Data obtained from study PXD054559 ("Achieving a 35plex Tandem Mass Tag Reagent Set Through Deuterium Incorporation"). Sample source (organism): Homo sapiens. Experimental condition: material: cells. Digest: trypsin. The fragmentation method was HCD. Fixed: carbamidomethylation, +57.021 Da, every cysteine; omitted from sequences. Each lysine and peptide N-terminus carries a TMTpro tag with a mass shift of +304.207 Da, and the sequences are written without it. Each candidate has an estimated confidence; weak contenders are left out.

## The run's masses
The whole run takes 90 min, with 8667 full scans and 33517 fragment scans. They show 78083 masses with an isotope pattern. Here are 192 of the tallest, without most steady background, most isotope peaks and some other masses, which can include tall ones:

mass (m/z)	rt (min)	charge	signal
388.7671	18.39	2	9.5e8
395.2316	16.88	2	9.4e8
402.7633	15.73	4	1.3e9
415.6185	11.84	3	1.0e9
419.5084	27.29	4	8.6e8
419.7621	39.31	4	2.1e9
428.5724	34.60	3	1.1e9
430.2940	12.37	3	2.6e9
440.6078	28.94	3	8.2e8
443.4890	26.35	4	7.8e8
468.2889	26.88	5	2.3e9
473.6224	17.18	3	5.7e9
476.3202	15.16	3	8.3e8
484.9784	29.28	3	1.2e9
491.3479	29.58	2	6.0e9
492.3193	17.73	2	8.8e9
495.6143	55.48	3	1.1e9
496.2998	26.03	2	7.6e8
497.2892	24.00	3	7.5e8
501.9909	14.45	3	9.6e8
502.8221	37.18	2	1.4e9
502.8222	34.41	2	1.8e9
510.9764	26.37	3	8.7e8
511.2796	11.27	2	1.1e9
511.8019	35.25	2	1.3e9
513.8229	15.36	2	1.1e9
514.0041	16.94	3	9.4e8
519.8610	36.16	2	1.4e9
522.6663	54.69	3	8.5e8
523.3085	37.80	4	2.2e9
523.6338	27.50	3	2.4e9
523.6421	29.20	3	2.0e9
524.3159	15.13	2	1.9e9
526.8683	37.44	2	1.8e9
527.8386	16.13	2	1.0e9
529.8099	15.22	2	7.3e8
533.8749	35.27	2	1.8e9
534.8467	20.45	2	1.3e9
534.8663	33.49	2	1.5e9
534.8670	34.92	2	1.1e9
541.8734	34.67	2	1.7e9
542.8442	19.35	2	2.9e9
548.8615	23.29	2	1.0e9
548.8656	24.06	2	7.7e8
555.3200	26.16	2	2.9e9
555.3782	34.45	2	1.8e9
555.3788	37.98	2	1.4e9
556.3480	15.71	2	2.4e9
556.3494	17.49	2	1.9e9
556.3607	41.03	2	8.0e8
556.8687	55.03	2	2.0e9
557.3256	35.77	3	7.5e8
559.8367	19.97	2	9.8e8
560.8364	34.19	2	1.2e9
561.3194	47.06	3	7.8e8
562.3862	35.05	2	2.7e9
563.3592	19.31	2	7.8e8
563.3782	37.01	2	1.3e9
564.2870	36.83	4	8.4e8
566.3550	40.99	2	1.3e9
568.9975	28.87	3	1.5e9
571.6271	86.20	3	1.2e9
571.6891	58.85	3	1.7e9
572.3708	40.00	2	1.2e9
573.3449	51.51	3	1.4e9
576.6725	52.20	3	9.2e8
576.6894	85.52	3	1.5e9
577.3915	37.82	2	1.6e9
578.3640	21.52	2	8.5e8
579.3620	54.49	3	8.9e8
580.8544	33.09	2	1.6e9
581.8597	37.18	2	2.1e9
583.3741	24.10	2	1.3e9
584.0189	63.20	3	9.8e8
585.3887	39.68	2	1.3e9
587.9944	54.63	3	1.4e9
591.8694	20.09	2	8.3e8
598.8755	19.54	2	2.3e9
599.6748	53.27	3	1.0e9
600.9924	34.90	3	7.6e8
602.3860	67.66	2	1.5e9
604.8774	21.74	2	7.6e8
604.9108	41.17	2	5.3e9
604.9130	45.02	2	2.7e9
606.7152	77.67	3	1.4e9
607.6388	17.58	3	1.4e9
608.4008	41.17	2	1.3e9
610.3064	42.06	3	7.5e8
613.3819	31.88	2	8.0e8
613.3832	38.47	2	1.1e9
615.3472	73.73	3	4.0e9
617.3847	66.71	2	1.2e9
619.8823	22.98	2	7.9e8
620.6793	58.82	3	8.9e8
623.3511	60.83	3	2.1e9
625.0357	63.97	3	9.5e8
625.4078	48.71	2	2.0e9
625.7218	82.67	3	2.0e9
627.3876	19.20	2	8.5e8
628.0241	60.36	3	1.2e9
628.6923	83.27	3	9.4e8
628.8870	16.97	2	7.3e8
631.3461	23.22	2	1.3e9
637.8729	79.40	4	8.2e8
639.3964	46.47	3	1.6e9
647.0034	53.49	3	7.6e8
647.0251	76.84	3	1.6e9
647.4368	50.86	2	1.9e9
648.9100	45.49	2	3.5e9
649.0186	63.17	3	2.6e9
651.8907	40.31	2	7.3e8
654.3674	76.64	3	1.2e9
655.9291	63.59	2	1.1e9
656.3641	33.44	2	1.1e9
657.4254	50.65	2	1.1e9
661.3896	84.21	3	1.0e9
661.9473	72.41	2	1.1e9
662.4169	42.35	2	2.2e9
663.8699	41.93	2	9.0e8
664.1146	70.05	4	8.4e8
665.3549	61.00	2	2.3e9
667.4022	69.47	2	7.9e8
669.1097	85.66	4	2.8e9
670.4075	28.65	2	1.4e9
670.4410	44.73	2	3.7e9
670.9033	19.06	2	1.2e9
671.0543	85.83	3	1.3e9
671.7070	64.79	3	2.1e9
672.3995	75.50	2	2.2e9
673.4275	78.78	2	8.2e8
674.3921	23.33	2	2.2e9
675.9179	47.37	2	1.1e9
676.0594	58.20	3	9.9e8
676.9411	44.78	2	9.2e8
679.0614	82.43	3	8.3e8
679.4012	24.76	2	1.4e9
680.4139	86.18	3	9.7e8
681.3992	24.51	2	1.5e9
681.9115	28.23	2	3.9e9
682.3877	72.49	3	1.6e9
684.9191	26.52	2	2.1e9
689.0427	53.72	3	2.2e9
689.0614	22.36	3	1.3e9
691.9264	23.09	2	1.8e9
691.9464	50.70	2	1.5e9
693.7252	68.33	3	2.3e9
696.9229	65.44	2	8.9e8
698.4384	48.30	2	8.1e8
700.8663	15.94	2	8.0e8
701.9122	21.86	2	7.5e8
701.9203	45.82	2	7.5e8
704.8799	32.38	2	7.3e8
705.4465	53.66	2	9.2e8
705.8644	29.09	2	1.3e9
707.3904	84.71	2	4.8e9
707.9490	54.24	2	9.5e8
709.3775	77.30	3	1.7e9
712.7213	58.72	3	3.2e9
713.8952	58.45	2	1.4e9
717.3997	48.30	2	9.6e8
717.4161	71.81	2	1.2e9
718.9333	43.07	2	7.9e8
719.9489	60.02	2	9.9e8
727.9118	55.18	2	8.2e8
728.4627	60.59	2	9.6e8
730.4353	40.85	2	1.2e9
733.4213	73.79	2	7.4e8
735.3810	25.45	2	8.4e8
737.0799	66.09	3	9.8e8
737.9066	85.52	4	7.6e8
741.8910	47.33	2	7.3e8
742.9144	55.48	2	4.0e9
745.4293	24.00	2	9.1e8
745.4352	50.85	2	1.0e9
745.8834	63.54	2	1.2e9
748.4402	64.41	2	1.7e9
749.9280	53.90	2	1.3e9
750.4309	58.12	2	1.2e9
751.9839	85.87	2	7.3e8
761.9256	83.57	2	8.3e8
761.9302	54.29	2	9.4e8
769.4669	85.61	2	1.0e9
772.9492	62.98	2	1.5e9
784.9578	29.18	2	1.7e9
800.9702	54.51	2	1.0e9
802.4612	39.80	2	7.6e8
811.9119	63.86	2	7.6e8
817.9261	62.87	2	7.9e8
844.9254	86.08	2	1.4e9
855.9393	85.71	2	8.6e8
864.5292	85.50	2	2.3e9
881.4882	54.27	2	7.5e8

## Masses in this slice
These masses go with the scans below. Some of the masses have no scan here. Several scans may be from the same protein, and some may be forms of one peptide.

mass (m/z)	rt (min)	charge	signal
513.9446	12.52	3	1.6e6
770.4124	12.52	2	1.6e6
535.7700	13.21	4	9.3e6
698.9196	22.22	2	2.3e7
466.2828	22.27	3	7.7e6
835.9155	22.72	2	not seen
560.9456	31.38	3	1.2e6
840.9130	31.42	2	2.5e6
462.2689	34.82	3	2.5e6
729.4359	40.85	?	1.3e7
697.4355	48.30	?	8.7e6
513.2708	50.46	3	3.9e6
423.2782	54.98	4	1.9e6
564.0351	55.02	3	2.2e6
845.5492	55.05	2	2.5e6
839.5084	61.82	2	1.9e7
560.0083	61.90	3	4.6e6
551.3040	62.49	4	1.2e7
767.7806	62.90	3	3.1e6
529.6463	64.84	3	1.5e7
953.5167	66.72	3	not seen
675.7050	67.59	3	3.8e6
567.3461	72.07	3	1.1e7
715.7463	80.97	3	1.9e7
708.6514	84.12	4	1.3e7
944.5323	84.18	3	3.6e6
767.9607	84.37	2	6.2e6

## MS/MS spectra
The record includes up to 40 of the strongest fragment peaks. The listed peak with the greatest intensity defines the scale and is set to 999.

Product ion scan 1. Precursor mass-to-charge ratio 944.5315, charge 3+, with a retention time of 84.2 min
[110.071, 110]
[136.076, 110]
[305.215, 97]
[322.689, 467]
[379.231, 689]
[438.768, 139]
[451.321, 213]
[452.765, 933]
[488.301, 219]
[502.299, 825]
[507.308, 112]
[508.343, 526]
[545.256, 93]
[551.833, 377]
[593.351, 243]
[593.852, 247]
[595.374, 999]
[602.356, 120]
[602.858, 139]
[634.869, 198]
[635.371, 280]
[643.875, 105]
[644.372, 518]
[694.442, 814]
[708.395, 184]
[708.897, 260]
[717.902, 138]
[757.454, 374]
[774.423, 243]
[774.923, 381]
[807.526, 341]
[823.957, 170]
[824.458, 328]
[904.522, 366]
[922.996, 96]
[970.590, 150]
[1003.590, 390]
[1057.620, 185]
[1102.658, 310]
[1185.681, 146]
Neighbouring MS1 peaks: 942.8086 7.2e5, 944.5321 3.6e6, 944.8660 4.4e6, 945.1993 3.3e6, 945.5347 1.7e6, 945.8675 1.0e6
Leading candidate: TTHLFVVTTENVQSYIVSGK, 0.99
Peak assignments:
* 110.071 = imm. H
* 136.076 = imm. Y
* 305.215 = intact tag
* 322.689 = b_3²⁺
* 379.231 = b_4²⁺
* 451.321 = y_1
* 452.765 = b_5²⁺
* 502.299 = b_6²⁺
* 507.308 = b_2
* 508.343 = y_2
* 551.833 = b_7²⁺
* 595.374 = y_3
* 602.356 = b_8²⁺
* 602.858 = b_8²⁺ iso1
* 643.875 = b_9-H2O²⁺
* 644.372 = b_3
* 694.442 = y_4
* 708.395 = b_10-H2O²⁺
* 708.897 = b_10-H2O²⁺ iso1
* 757.454 = b_4
* 774.423 = b_11²⁺
* 774.923 = b_11²⁺ iso1
* 807.526 = y_5
* 823.957 = b_12²⁺
* 824.458 = b_12²⁺ iso1
* 904.522 = b_5
* 922.996 = b_14-NH3²⁺
* 970.590 = y_6
* 1003.590 = b_6
* 1057.620 = y_7
* 1102.658 = b_7
* 1185.681 = y_8

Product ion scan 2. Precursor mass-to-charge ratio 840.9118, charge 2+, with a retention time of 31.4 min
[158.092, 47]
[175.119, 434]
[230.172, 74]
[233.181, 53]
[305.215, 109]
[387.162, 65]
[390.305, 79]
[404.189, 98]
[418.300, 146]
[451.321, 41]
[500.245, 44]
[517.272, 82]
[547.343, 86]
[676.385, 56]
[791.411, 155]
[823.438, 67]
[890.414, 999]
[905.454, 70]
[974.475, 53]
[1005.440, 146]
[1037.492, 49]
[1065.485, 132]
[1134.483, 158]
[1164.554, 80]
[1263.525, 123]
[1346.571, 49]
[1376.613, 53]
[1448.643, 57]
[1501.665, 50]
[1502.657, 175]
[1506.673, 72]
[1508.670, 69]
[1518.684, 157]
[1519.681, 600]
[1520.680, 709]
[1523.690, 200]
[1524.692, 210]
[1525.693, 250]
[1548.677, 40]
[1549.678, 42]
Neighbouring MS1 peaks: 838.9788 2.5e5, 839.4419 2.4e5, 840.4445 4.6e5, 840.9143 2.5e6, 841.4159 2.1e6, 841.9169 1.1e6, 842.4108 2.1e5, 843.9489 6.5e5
Leading candidate: LEEDGGCVIGGDR, 0.99
Peak assignments:
* 158.092 = y_1-NH3
* 175.119 = y_1
* 305.215 = intact tag
* 387.162 = y_4-NH3
* 390.305 = a_1
* 404.189 = y_4
* 418.300 = b_1
* 500.245 = y_5-NH3
* 517.272 = y_5
* 547.343 = b_2
* 676.385 = b_3
* 791.411 = b_4
* 890.414 = y_9
* 905.454 = b_6
* 1005.440 = y_10
* 1037.492 = a_7
* 1065.485 = b_7
* 1134.483 = y_11
* 1164.554 = b_8
* 1263.525 = y_12

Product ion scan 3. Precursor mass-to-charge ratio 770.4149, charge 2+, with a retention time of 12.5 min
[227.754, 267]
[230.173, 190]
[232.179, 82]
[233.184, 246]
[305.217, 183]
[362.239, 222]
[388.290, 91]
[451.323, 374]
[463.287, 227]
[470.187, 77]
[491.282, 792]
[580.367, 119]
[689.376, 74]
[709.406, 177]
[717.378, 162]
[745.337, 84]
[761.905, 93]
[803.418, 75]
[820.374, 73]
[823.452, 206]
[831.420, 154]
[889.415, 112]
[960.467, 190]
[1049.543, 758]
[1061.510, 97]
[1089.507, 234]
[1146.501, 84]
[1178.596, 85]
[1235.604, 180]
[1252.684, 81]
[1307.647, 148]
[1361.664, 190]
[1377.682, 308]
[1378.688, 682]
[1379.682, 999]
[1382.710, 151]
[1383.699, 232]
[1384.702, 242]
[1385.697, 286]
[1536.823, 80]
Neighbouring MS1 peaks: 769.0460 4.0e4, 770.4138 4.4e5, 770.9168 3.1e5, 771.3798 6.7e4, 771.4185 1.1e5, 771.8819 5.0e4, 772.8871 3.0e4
Leading candidate: GEPENEEK, 0.99
Peak assignments:
* 305.217 = intact tag
* 362.239 = b_1
* 451.323 = y_1
* 463.287 = a_2
* 491.282 = b_2
* 580.367 = y_2
* 709.406 = y_3
* 717.378 = b_4
* 761.905 = precursor-NH3²⁺
* 823.452 = y_4
* 831.420 = b_5
* 960.467 = b_6
* 1049.543 = y_6
* 1061.510 = a_7
* 1089.507 = b_7
* 1178.596 = y_7

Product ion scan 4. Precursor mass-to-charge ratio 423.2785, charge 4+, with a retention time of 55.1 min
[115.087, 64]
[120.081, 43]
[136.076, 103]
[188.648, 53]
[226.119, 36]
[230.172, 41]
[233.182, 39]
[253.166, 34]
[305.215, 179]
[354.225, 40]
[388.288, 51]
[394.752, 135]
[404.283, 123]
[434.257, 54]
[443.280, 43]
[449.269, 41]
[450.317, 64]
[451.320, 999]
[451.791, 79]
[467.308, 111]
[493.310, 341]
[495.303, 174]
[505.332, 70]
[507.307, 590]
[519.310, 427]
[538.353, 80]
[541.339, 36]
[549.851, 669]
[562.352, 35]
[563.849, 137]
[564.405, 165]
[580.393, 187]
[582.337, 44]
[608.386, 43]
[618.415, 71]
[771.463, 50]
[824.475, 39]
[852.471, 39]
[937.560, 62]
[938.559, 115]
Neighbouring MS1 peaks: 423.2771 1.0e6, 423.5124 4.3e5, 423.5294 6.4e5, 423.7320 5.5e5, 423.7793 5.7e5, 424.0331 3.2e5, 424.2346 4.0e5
Leading candidate: VDIRPQLLK, 0.99
Peak assignments:
* 226.119 = int. PQ
* 305.215 = intact tag
* 394.752 = b_4²⁺
* 404.283 = b_1
* 443.280 = b_5²⁺
* 451.320 = y_1
* 495.303 = int. IRPQ
* 507.307 = b_6²⁺
* 519.310 = b_2
* 563.849 = b_7²⁺
* 564.405 = y_2
* 771.463 = b_4-NH3

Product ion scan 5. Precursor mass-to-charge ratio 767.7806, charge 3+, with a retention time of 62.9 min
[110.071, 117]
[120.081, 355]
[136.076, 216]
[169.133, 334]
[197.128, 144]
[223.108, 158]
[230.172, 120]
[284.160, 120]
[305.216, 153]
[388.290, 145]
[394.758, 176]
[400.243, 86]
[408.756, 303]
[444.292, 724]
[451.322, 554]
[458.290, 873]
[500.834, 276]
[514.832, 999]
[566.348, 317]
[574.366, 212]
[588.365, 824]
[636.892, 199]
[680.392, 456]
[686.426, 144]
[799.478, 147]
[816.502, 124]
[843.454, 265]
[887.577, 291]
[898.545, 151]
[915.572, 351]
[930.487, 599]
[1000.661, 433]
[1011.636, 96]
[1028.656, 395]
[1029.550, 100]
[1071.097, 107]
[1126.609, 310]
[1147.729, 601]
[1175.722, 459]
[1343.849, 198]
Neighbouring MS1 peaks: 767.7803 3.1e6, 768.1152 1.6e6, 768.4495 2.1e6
Leading candidate: RLNQVIFPVSYNDK, 0.99
Peak assignments:
* 120.081 = imm. F
* 136.076 = imm. Y
* 169.133 = int. PV-CO
* 197.128 = int. PV
* 284.160 = int. PVS
* 305.216 = intact tag
* 400.243 = b_4-NH3²⁺
* 408.756 = b_4²⁺
* 451.322 = y_1
* 458.290 = b_5²⁺
* 514.832 = b_6²⁺
* 566.348 = y_2
* 588.365 = b_7²⁺
* 636.892 = b_8²⁺
* 680.392 = y_3
* 686.426 = b_9²⁺
* 799.478 = b_4-NH3
* 816.502 = b_4
* 843.454 = y_4
* 887.577 = a_5
* 898.545 = b_5-NH3
* 915.572 = b_5
* 930.487 = y_5
* 1000.661 = a_6
* 1011.636 = b_6-NH3
* 1028.656 = b_6
* 1029.550 = y_6
* 1126.609 = y_7
* 1147.729 = a_7
* 1175.722 = b_7

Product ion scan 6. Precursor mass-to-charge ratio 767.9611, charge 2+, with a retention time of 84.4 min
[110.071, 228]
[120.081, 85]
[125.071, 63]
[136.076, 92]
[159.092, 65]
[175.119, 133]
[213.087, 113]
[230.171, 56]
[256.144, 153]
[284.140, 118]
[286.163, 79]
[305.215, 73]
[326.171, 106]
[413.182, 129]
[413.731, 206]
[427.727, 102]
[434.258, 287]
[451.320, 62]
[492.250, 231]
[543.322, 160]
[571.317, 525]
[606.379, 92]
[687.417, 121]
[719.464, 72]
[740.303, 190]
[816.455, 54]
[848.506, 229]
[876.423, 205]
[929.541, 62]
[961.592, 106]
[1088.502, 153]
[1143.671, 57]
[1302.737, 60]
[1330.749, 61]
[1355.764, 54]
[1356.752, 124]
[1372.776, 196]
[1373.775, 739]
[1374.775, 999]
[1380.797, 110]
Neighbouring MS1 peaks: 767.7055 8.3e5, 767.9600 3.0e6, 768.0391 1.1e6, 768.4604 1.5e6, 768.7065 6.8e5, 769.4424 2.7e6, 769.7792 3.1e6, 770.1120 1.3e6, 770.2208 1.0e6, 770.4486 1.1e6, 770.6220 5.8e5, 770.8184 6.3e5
Leading candidate: STLLEILQTGR, 0.90
Peak assignments:
* 175.119 = y_1
* 305.215 = intact tag
* 606.379 = b_3
* 687.417 = y_6
* 719.464 = b_4
* 816.455 = y_7
* 848.506 = b_5
* 929.541 = y_8
* 961.592 = b_6
* 1143.671 = y_10

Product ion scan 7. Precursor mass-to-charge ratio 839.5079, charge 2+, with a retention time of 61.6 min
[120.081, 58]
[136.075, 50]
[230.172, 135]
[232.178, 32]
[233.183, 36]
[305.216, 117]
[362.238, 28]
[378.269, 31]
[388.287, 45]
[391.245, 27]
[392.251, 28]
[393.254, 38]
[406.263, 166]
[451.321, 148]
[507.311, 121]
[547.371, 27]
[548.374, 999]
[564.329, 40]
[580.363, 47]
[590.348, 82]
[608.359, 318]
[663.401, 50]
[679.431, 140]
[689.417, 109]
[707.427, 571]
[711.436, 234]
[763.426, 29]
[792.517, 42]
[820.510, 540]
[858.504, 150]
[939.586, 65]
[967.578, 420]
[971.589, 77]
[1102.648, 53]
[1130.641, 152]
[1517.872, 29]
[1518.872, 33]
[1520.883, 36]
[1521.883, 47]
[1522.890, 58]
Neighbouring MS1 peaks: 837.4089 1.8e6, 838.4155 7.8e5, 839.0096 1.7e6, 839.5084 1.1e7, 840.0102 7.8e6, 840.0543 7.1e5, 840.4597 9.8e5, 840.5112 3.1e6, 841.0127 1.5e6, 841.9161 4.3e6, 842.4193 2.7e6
Leading candidate: TTTVIFYPK, 0.99
Peak assignments:
* 120.081 = imm. F
* 136.075 = imm. Y
* 305.216 = intact tag
* 378.269 = a_1
* 406.263 = b_1
* 451.321 = y_1
* 507.311 = b_2
* 548.374 = y_2
* 580.363 = a_3
* 590.348 = b_3-H2O
* 608.359 = b_3
* 679.431 = a_4
* 689.417 = b_4-H2O
* 707.427 = b_4
* 711.436 = y_3
* 792.517 = a_5
* 820.510 = b_5
* 858.504 = y_4
* 939.586 = a_6
* 967.578 = b_6
* 971.589 = y_5
* 1102.648 = a_7
* 1130.641 = b_7

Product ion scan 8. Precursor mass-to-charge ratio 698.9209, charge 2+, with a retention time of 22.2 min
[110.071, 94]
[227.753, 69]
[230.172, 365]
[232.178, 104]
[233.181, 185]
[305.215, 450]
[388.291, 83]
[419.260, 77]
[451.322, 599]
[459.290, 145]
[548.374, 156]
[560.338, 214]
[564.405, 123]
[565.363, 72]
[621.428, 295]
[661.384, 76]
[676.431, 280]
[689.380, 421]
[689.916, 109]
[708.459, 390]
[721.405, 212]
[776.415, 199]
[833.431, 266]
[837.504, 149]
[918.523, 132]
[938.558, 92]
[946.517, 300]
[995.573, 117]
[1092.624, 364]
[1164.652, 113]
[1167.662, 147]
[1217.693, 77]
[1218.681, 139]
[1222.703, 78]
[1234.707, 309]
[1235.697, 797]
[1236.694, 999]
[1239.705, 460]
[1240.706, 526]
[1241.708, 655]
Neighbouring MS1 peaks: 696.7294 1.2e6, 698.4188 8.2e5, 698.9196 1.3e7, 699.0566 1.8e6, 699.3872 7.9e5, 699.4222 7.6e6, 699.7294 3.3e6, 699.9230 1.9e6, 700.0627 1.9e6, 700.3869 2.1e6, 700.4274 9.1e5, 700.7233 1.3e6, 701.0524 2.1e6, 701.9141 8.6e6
Leading candidate: PGTESGLK, 0.99
Peak assignments:
* 305.215 = intact tag
* 451.322 = y_1
* 459.290 = b_2
* 560.338 = b_3
* 564.405 = y_2
* 621.428 = y_3
* 661.384 = a_4
* 689.380 = b_4
* 689.916 = precursor-H2O²⁺
* 708.459 = y_4
* 776.415 = b_5
* 833.431 = b_6
* 837.504 = y_5
* 918.523 = a_7
* 938.558 = y_6
* 946.517 = b_7
* 995.573 = y_7

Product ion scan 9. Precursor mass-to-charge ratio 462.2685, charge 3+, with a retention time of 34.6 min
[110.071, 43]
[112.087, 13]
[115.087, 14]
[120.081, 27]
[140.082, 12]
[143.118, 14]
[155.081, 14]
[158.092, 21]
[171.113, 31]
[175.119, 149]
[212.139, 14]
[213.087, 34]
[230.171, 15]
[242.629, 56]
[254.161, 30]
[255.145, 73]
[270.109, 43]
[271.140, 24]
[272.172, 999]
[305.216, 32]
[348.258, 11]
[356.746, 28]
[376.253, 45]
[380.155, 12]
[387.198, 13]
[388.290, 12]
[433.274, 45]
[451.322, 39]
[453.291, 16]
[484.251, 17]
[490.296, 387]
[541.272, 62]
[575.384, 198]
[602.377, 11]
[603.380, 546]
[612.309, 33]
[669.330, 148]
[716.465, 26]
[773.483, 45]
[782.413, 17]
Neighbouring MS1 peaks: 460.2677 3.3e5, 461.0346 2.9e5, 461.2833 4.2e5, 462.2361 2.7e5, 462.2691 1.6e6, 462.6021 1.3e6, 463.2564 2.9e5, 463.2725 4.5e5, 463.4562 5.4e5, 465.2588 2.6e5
Leading candidate: AGGLLGAGPDPR, 0.99
Peak assignments:
* 112.087 = imm. R-NH3
* 143.118 = int. GL-CO
* 155.081 = int. GP
* 158.092 = y_1-NH3
* 171.113 = int. GL
* 175.119 = y_1
* 213.087 = int. PD
* 242.629 = y_4²⁺
* 254.161 = y_2-H2O
* 255.145 = y_2-NH3
* 270.109 = int. GPD
* 271.140 = y_5²⁺
* 272.172 = y_2
* 305.216 = intact tag
* 348.258 = a_1
* 376.253 = b_1
* 387.198 = y_3
* 433.274 = b_2
* 484.251 = y_4
* 490.296 = b_3
* 541.272 = y_5
* 575.384 = a_4
* 603.380 = b_4
* 612.309 = y_6
* 669.330 = y_7
* 716.465 = b_5
* 773.483 = b_6
* 782.413 = y_8

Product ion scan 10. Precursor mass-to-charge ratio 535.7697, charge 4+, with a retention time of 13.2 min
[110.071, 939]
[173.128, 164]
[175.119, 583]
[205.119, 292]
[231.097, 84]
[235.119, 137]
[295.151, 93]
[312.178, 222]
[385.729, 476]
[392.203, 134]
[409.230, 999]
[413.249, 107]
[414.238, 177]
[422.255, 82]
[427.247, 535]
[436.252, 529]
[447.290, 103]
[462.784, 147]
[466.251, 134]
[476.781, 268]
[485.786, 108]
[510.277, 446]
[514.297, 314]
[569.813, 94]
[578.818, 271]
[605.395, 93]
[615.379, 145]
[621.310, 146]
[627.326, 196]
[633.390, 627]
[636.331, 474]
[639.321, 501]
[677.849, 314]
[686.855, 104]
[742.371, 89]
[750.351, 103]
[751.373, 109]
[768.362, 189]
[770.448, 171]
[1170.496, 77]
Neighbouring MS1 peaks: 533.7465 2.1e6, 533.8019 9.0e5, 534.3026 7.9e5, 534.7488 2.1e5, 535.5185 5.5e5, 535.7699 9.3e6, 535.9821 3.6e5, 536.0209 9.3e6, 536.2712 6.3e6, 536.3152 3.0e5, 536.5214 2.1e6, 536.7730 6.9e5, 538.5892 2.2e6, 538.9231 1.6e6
Leading candidate: AASVHTVGEDTEETPHR, 0.99
Peak assignments:
* 110.071 = imm. H
* 175.119 = y_1
* 205.119 = y_3²⁺
* 231.097 = int. TE
* 235.119 = int. PH
* 295.151 = y_2-NH3
* 312.178 = y_2
* 385.729 = b_5²⁺
* 392.203 = y_3-NH3
* 409.230 = y_3
* 427.247 = b_6-H2O²⁺
* 436.252 = b_6²⁺
* 447.290 = b_2
* 476.781 = b_7-H2O²⁺
* 485.786 = b_7²⁺
* 510.277 = y_4
* 514.297 = b_8²⁺
* 569.813 = b_9-H2O²⁺
* 578.818 = b_9²⁺
* 605.395 = a_4
* 615.379 = b_4-H2O
* 621.310 = y_5-H2O
* 627.326 = b_10-H2O²⁺
* 633.390 = b_4
* 636.331 = b_10²⁺
* 639.321 = y_5
* 677.849 = b_11-H2O²⁺
* 686.855 = b_11²⁺
* 742.371 = b_12-H2O²⁺
* 750.351 = y_6-H2O
* 751.373 = b_12²⁺
* 768.362 = y_6
* 770.448 = b_5
* 1170.496 = y_10

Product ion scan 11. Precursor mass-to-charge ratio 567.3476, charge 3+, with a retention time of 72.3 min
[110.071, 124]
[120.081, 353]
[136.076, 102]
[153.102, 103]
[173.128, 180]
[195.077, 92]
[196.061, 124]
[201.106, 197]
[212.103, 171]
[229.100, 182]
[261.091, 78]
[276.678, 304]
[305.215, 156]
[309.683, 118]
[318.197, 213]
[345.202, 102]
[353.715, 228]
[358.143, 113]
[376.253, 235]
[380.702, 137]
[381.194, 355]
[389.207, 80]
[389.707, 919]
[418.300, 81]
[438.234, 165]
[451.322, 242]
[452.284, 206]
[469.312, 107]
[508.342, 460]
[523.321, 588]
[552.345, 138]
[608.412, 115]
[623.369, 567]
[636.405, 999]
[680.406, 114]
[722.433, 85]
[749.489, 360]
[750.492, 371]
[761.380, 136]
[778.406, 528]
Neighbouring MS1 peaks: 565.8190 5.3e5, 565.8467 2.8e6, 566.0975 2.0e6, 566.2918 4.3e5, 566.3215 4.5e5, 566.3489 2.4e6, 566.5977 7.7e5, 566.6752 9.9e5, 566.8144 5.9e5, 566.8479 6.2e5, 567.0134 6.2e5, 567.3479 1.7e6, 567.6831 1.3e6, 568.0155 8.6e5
Leading candidate: AFLLQTVDGK, 0.99
Peak assignments:
* 120.081 = imm. F
* 305.215 = intact tag
* 376.253 = b_1
* 451.322 = y_1
* 508.342 = y_2
* 523.321 = b_2
* 608.412 = a_3
* 623.369 = y_3
* 636.405 = b_3
* 722.433 = y_4
* 749.489 = b_4

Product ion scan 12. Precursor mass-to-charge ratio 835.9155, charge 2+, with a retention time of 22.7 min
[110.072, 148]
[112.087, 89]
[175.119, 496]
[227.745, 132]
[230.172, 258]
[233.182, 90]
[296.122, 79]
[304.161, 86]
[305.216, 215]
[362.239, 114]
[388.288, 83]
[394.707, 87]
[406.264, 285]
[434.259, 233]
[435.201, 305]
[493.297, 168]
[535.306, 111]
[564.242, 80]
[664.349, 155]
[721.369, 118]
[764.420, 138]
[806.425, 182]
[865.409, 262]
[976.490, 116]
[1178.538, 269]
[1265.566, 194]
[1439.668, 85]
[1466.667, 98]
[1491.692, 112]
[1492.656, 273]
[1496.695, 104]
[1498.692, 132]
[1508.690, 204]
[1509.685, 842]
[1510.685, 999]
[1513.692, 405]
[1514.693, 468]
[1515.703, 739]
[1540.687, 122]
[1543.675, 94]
Leading candidate: TSPSETSLEMER, 0.99
Peak assignments:
* 112.087 = imm. R-NH3
* 175.119 = y_1
* 304.161 = y_2
* 305.216 = intact tag
* 406.264 = b_1
* 435.201 = y_3
* 493.297 = b_2
* 564.242 = y_4
* 806.425 = b_5
* 865.409 = y_7
* 976.490 = b_7-H2O
* 1178.538 = y_10
* 1265.566 = y_11
* 1496.695 = b_11

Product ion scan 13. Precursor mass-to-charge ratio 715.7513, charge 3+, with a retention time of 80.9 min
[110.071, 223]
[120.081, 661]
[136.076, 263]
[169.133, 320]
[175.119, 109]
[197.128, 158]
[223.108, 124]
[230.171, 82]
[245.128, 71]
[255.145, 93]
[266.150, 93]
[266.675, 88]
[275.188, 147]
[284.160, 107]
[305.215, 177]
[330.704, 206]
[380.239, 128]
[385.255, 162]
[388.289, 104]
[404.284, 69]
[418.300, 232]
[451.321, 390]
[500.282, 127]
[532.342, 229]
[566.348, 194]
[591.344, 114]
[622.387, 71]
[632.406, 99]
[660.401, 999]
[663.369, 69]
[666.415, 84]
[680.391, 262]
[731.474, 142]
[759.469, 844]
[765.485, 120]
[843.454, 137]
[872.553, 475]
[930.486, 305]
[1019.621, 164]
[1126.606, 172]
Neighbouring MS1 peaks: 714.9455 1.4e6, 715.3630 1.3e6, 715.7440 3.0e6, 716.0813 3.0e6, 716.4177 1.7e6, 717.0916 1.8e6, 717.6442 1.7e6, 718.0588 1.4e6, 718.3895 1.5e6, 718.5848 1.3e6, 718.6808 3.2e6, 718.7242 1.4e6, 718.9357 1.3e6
Relative to scan 5, the neutral mass is about 156.09 Da lighter. Recurring here: scan 5's y_1, y_2, y_3, y_4, y_5 and y_7. Shifted by that mass: that scan's b_4 to 660.401 (b_3 here), b_5 to 759.469 (b_4 here), b_6 to 872.553 (b_5 here), b_7 to 1019.621 (b_6 here).
Leading candidate: LNQVIFPVSYNDK, 0.90
Peak assignments:
* 120.081 = imm. F
* 136.076 = imm. Y
* 169.133 = int. PV-CO
* 197.128 = int. PV
* 245.128 = int. FP
* 266.150 = int. PVS-H2O
* 284.160 = int. PVS
* 305.215 = intact tag
* 418.300 = b_1
* 451.321 = y_1
* 532.342 = b_2
* 566.348 = y_2
* 632.406 = a_3
* 660.401 = b_3
* 663.369 = y_3-NH3
* 680.391 = y_3
* 731.474 = a_4
* 759.469 = b_4
* 843.454 = y_4
* 872.553 = b_5
* 930.486 = y_5
* 1019.621 = b_6
* 1126.606 = y_7

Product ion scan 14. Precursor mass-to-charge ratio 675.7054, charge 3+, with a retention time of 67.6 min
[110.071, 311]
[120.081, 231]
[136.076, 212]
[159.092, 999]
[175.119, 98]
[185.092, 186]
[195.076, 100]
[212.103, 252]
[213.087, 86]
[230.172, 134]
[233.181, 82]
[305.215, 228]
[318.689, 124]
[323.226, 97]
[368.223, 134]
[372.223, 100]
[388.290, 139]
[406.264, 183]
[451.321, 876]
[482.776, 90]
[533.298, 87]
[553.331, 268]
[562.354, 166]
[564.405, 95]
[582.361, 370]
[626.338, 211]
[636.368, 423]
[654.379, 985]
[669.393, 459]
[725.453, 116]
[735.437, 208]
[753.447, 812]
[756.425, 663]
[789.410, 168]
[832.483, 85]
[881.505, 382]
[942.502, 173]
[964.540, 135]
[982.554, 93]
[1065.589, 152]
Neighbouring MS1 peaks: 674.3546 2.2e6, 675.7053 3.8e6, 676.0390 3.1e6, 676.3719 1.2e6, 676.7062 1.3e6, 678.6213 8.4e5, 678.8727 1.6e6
Leading candidate: TFTVQTTWSSMK, 0.99
Peak assignments:
* 120.081 = imm. F
* 159.092 = imm. W
* 305.215 = intact tag
* 406.264 = b_1
* 451.321 = y_1
* 553.331 = b_2
* 582.361 = y_2
* 636.368 = b_3-H2O
* 654.379 = b_3
* 669.393 = y_3
* 725.453 = a_4
* 735.437 = b_4-H2O
* 753.447 = b_4
* 756.425 = y_4
* 881.505 = b_5
* 942.502 = y_5
* 964.540 = b_6-H2O
* 982.554 = b_6
* 1065.589 = b_7-H2O

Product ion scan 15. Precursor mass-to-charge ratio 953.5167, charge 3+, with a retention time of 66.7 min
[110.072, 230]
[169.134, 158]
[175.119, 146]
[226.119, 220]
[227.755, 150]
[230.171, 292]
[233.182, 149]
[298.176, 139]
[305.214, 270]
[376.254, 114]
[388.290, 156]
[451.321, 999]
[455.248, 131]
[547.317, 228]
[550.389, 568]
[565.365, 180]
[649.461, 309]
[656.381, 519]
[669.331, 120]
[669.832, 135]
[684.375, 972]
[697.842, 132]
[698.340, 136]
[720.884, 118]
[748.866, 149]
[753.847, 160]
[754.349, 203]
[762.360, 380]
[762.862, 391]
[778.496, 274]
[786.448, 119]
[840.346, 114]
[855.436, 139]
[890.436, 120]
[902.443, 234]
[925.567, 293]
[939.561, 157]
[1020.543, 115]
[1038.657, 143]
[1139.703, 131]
Leading candidate: ANGHPQQNGEGEPVTLFEVVK, 0.99
Peak assignments:
* 110.072 = imm. H
* 226.119 = int. PQ
* 298.176 = int. PVT
* 305.214 = intact tag
* 376.254 = b_1
* 451.321 = y_1
* 455.248 = b_6²⁺
* 547.317 = b_3
* 550.389 = y_2
* 649.461 = y_3
* 656.381 = a_4
* 669.331 = b_10²⁺
* 669.832 = b_10²⁺ iso1
* 684.375 = b_4
* 697.842 = b_11²⁺
* 698.340 = b_11²⁺ iso1
* 753.847 = b_12-NH3²⁺
* 754.349 = b_12-NH3²⁺ iso1
* 762.360 = b_12²⁺
* 762.862 = b_12²⁺ iso1
* 778.496 = y_4
* 902.443 = b_15-NH3²⁺
* 925.567 = y_5
* 1038.657 = y_6
* 1139.703 = y_7

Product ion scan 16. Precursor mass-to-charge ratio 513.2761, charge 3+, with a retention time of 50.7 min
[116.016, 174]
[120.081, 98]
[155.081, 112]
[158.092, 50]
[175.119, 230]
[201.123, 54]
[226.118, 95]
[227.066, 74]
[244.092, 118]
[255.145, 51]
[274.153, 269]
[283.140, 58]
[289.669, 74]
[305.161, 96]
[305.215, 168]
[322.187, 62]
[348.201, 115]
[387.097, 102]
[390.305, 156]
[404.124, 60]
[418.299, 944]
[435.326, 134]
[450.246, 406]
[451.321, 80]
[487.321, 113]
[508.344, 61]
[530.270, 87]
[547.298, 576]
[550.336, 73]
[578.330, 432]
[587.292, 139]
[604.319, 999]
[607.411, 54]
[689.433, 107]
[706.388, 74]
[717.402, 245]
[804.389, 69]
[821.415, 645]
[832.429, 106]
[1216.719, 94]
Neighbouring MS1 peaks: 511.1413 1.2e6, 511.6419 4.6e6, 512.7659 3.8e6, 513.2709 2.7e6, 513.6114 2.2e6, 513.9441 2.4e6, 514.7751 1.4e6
Leading candidate: LCQDLGPGAFR, 0.99
Peak assignments:
* 120.081 = imm. F
* 155.081 = int. GP
* 158.092 = y_1-NH3
* 175.119 = y_1
* 226.118 = int. PGA
* 244.092 = int. QD
* 274.153 = y_5²⁺
* 283.140 = int. GPGA
* 305.161 = y_2-NH3
* 305.215 = intact tag
* 322.187 = y_2
* 390.305 = a_1
* 404.124 = int. CQD
* 418.299 = b_1
* 450.246 = y_4
* 530.270 = y_5-NH3
* 547.298 = y_5
* 550.336 = a_2
* 578.330 = b_2
* 587.292 = y_6-NH3
* 604.319 = y_6
* 706.388 = b_3
* 717.402 = y_7
* 804.389 = b_4-NH3
* 821.415 = b_4
* 832.429 = y_8

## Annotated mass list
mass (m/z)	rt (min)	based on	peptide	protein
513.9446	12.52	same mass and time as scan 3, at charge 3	GEPENEEK	HP1BP3
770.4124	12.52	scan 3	GEPENEEK	HP1BP3
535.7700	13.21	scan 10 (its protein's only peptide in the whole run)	AASVHTVGEDTEETPHR	POP1 (rests on one peptide)
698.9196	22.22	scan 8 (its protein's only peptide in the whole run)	PGTESGLK	LUZP1 (rests on one peptide)
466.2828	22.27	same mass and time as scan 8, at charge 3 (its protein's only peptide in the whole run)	PGTESGLK	LUZP1 (rests on one peptide)
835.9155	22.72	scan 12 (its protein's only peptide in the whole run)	TSPSETSLEMER	TMEM63C (rests on one peptide)
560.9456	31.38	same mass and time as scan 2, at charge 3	LEEDGGCVIGGDR	VCPIP1
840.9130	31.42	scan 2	LEEDGGCVIGGDR	VCPIP1
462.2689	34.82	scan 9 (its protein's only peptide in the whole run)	AGGLLGAGPDPR	DERPC (rests on one peptide)
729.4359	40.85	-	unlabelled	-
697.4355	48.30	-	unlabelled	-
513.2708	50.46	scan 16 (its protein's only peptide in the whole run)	LCQDLGPGAFR	SERPINF2 (rests on one peptide)
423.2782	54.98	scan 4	VDIRPQLLK	HP1BP3
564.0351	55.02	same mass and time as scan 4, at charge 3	VDIRPQLLK	HP1BP3
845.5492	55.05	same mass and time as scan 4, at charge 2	VDIRPQLLK	HP1BP3
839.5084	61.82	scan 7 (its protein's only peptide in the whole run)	TTTVIFYPK	CHAC2 (rests on one peptide)
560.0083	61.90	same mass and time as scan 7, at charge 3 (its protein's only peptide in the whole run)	TTTVIFYPK	CHAC2 (rests on one peptide)
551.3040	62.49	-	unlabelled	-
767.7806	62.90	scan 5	RLNQVIFPVSYNDK	NAA50
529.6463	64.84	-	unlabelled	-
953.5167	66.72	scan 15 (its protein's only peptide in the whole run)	ANGHPQQNGEGEPVTLFEVVK	STAG1 (rests on one peptide)
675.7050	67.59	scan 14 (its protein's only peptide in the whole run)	TFTVQTTWSSMK	KIF14 (rests on one peptide)
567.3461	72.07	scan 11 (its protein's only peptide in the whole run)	AFLLQTVDGK	CDC25B (rests on one peptide)
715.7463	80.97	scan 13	LNQVIFPVSYNDK	NAA50
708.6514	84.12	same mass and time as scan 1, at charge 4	TTHLFVVTTENVQSYIVSGK	VPS11
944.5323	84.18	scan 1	TTHLFVVTTENVQSYIVSGK	VPS11
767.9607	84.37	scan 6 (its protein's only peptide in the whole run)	STLLEILQTGR	LRRK1 (rests on one peptide)

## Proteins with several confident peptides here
- Scans 3 and 4: 2 peptides of Heterochromatin protein 1-binding protein 3 (HP1BP3, Q5SSJ5). These scans cover residues 98-105 and 294-302 of its 553 residues.
- Scans 5 and 13: 2 peptides of N-alpha-acetyltransferase 50 (NAA50, Q9GZZ1). These scans cover residues 21-34 of its 169 residues.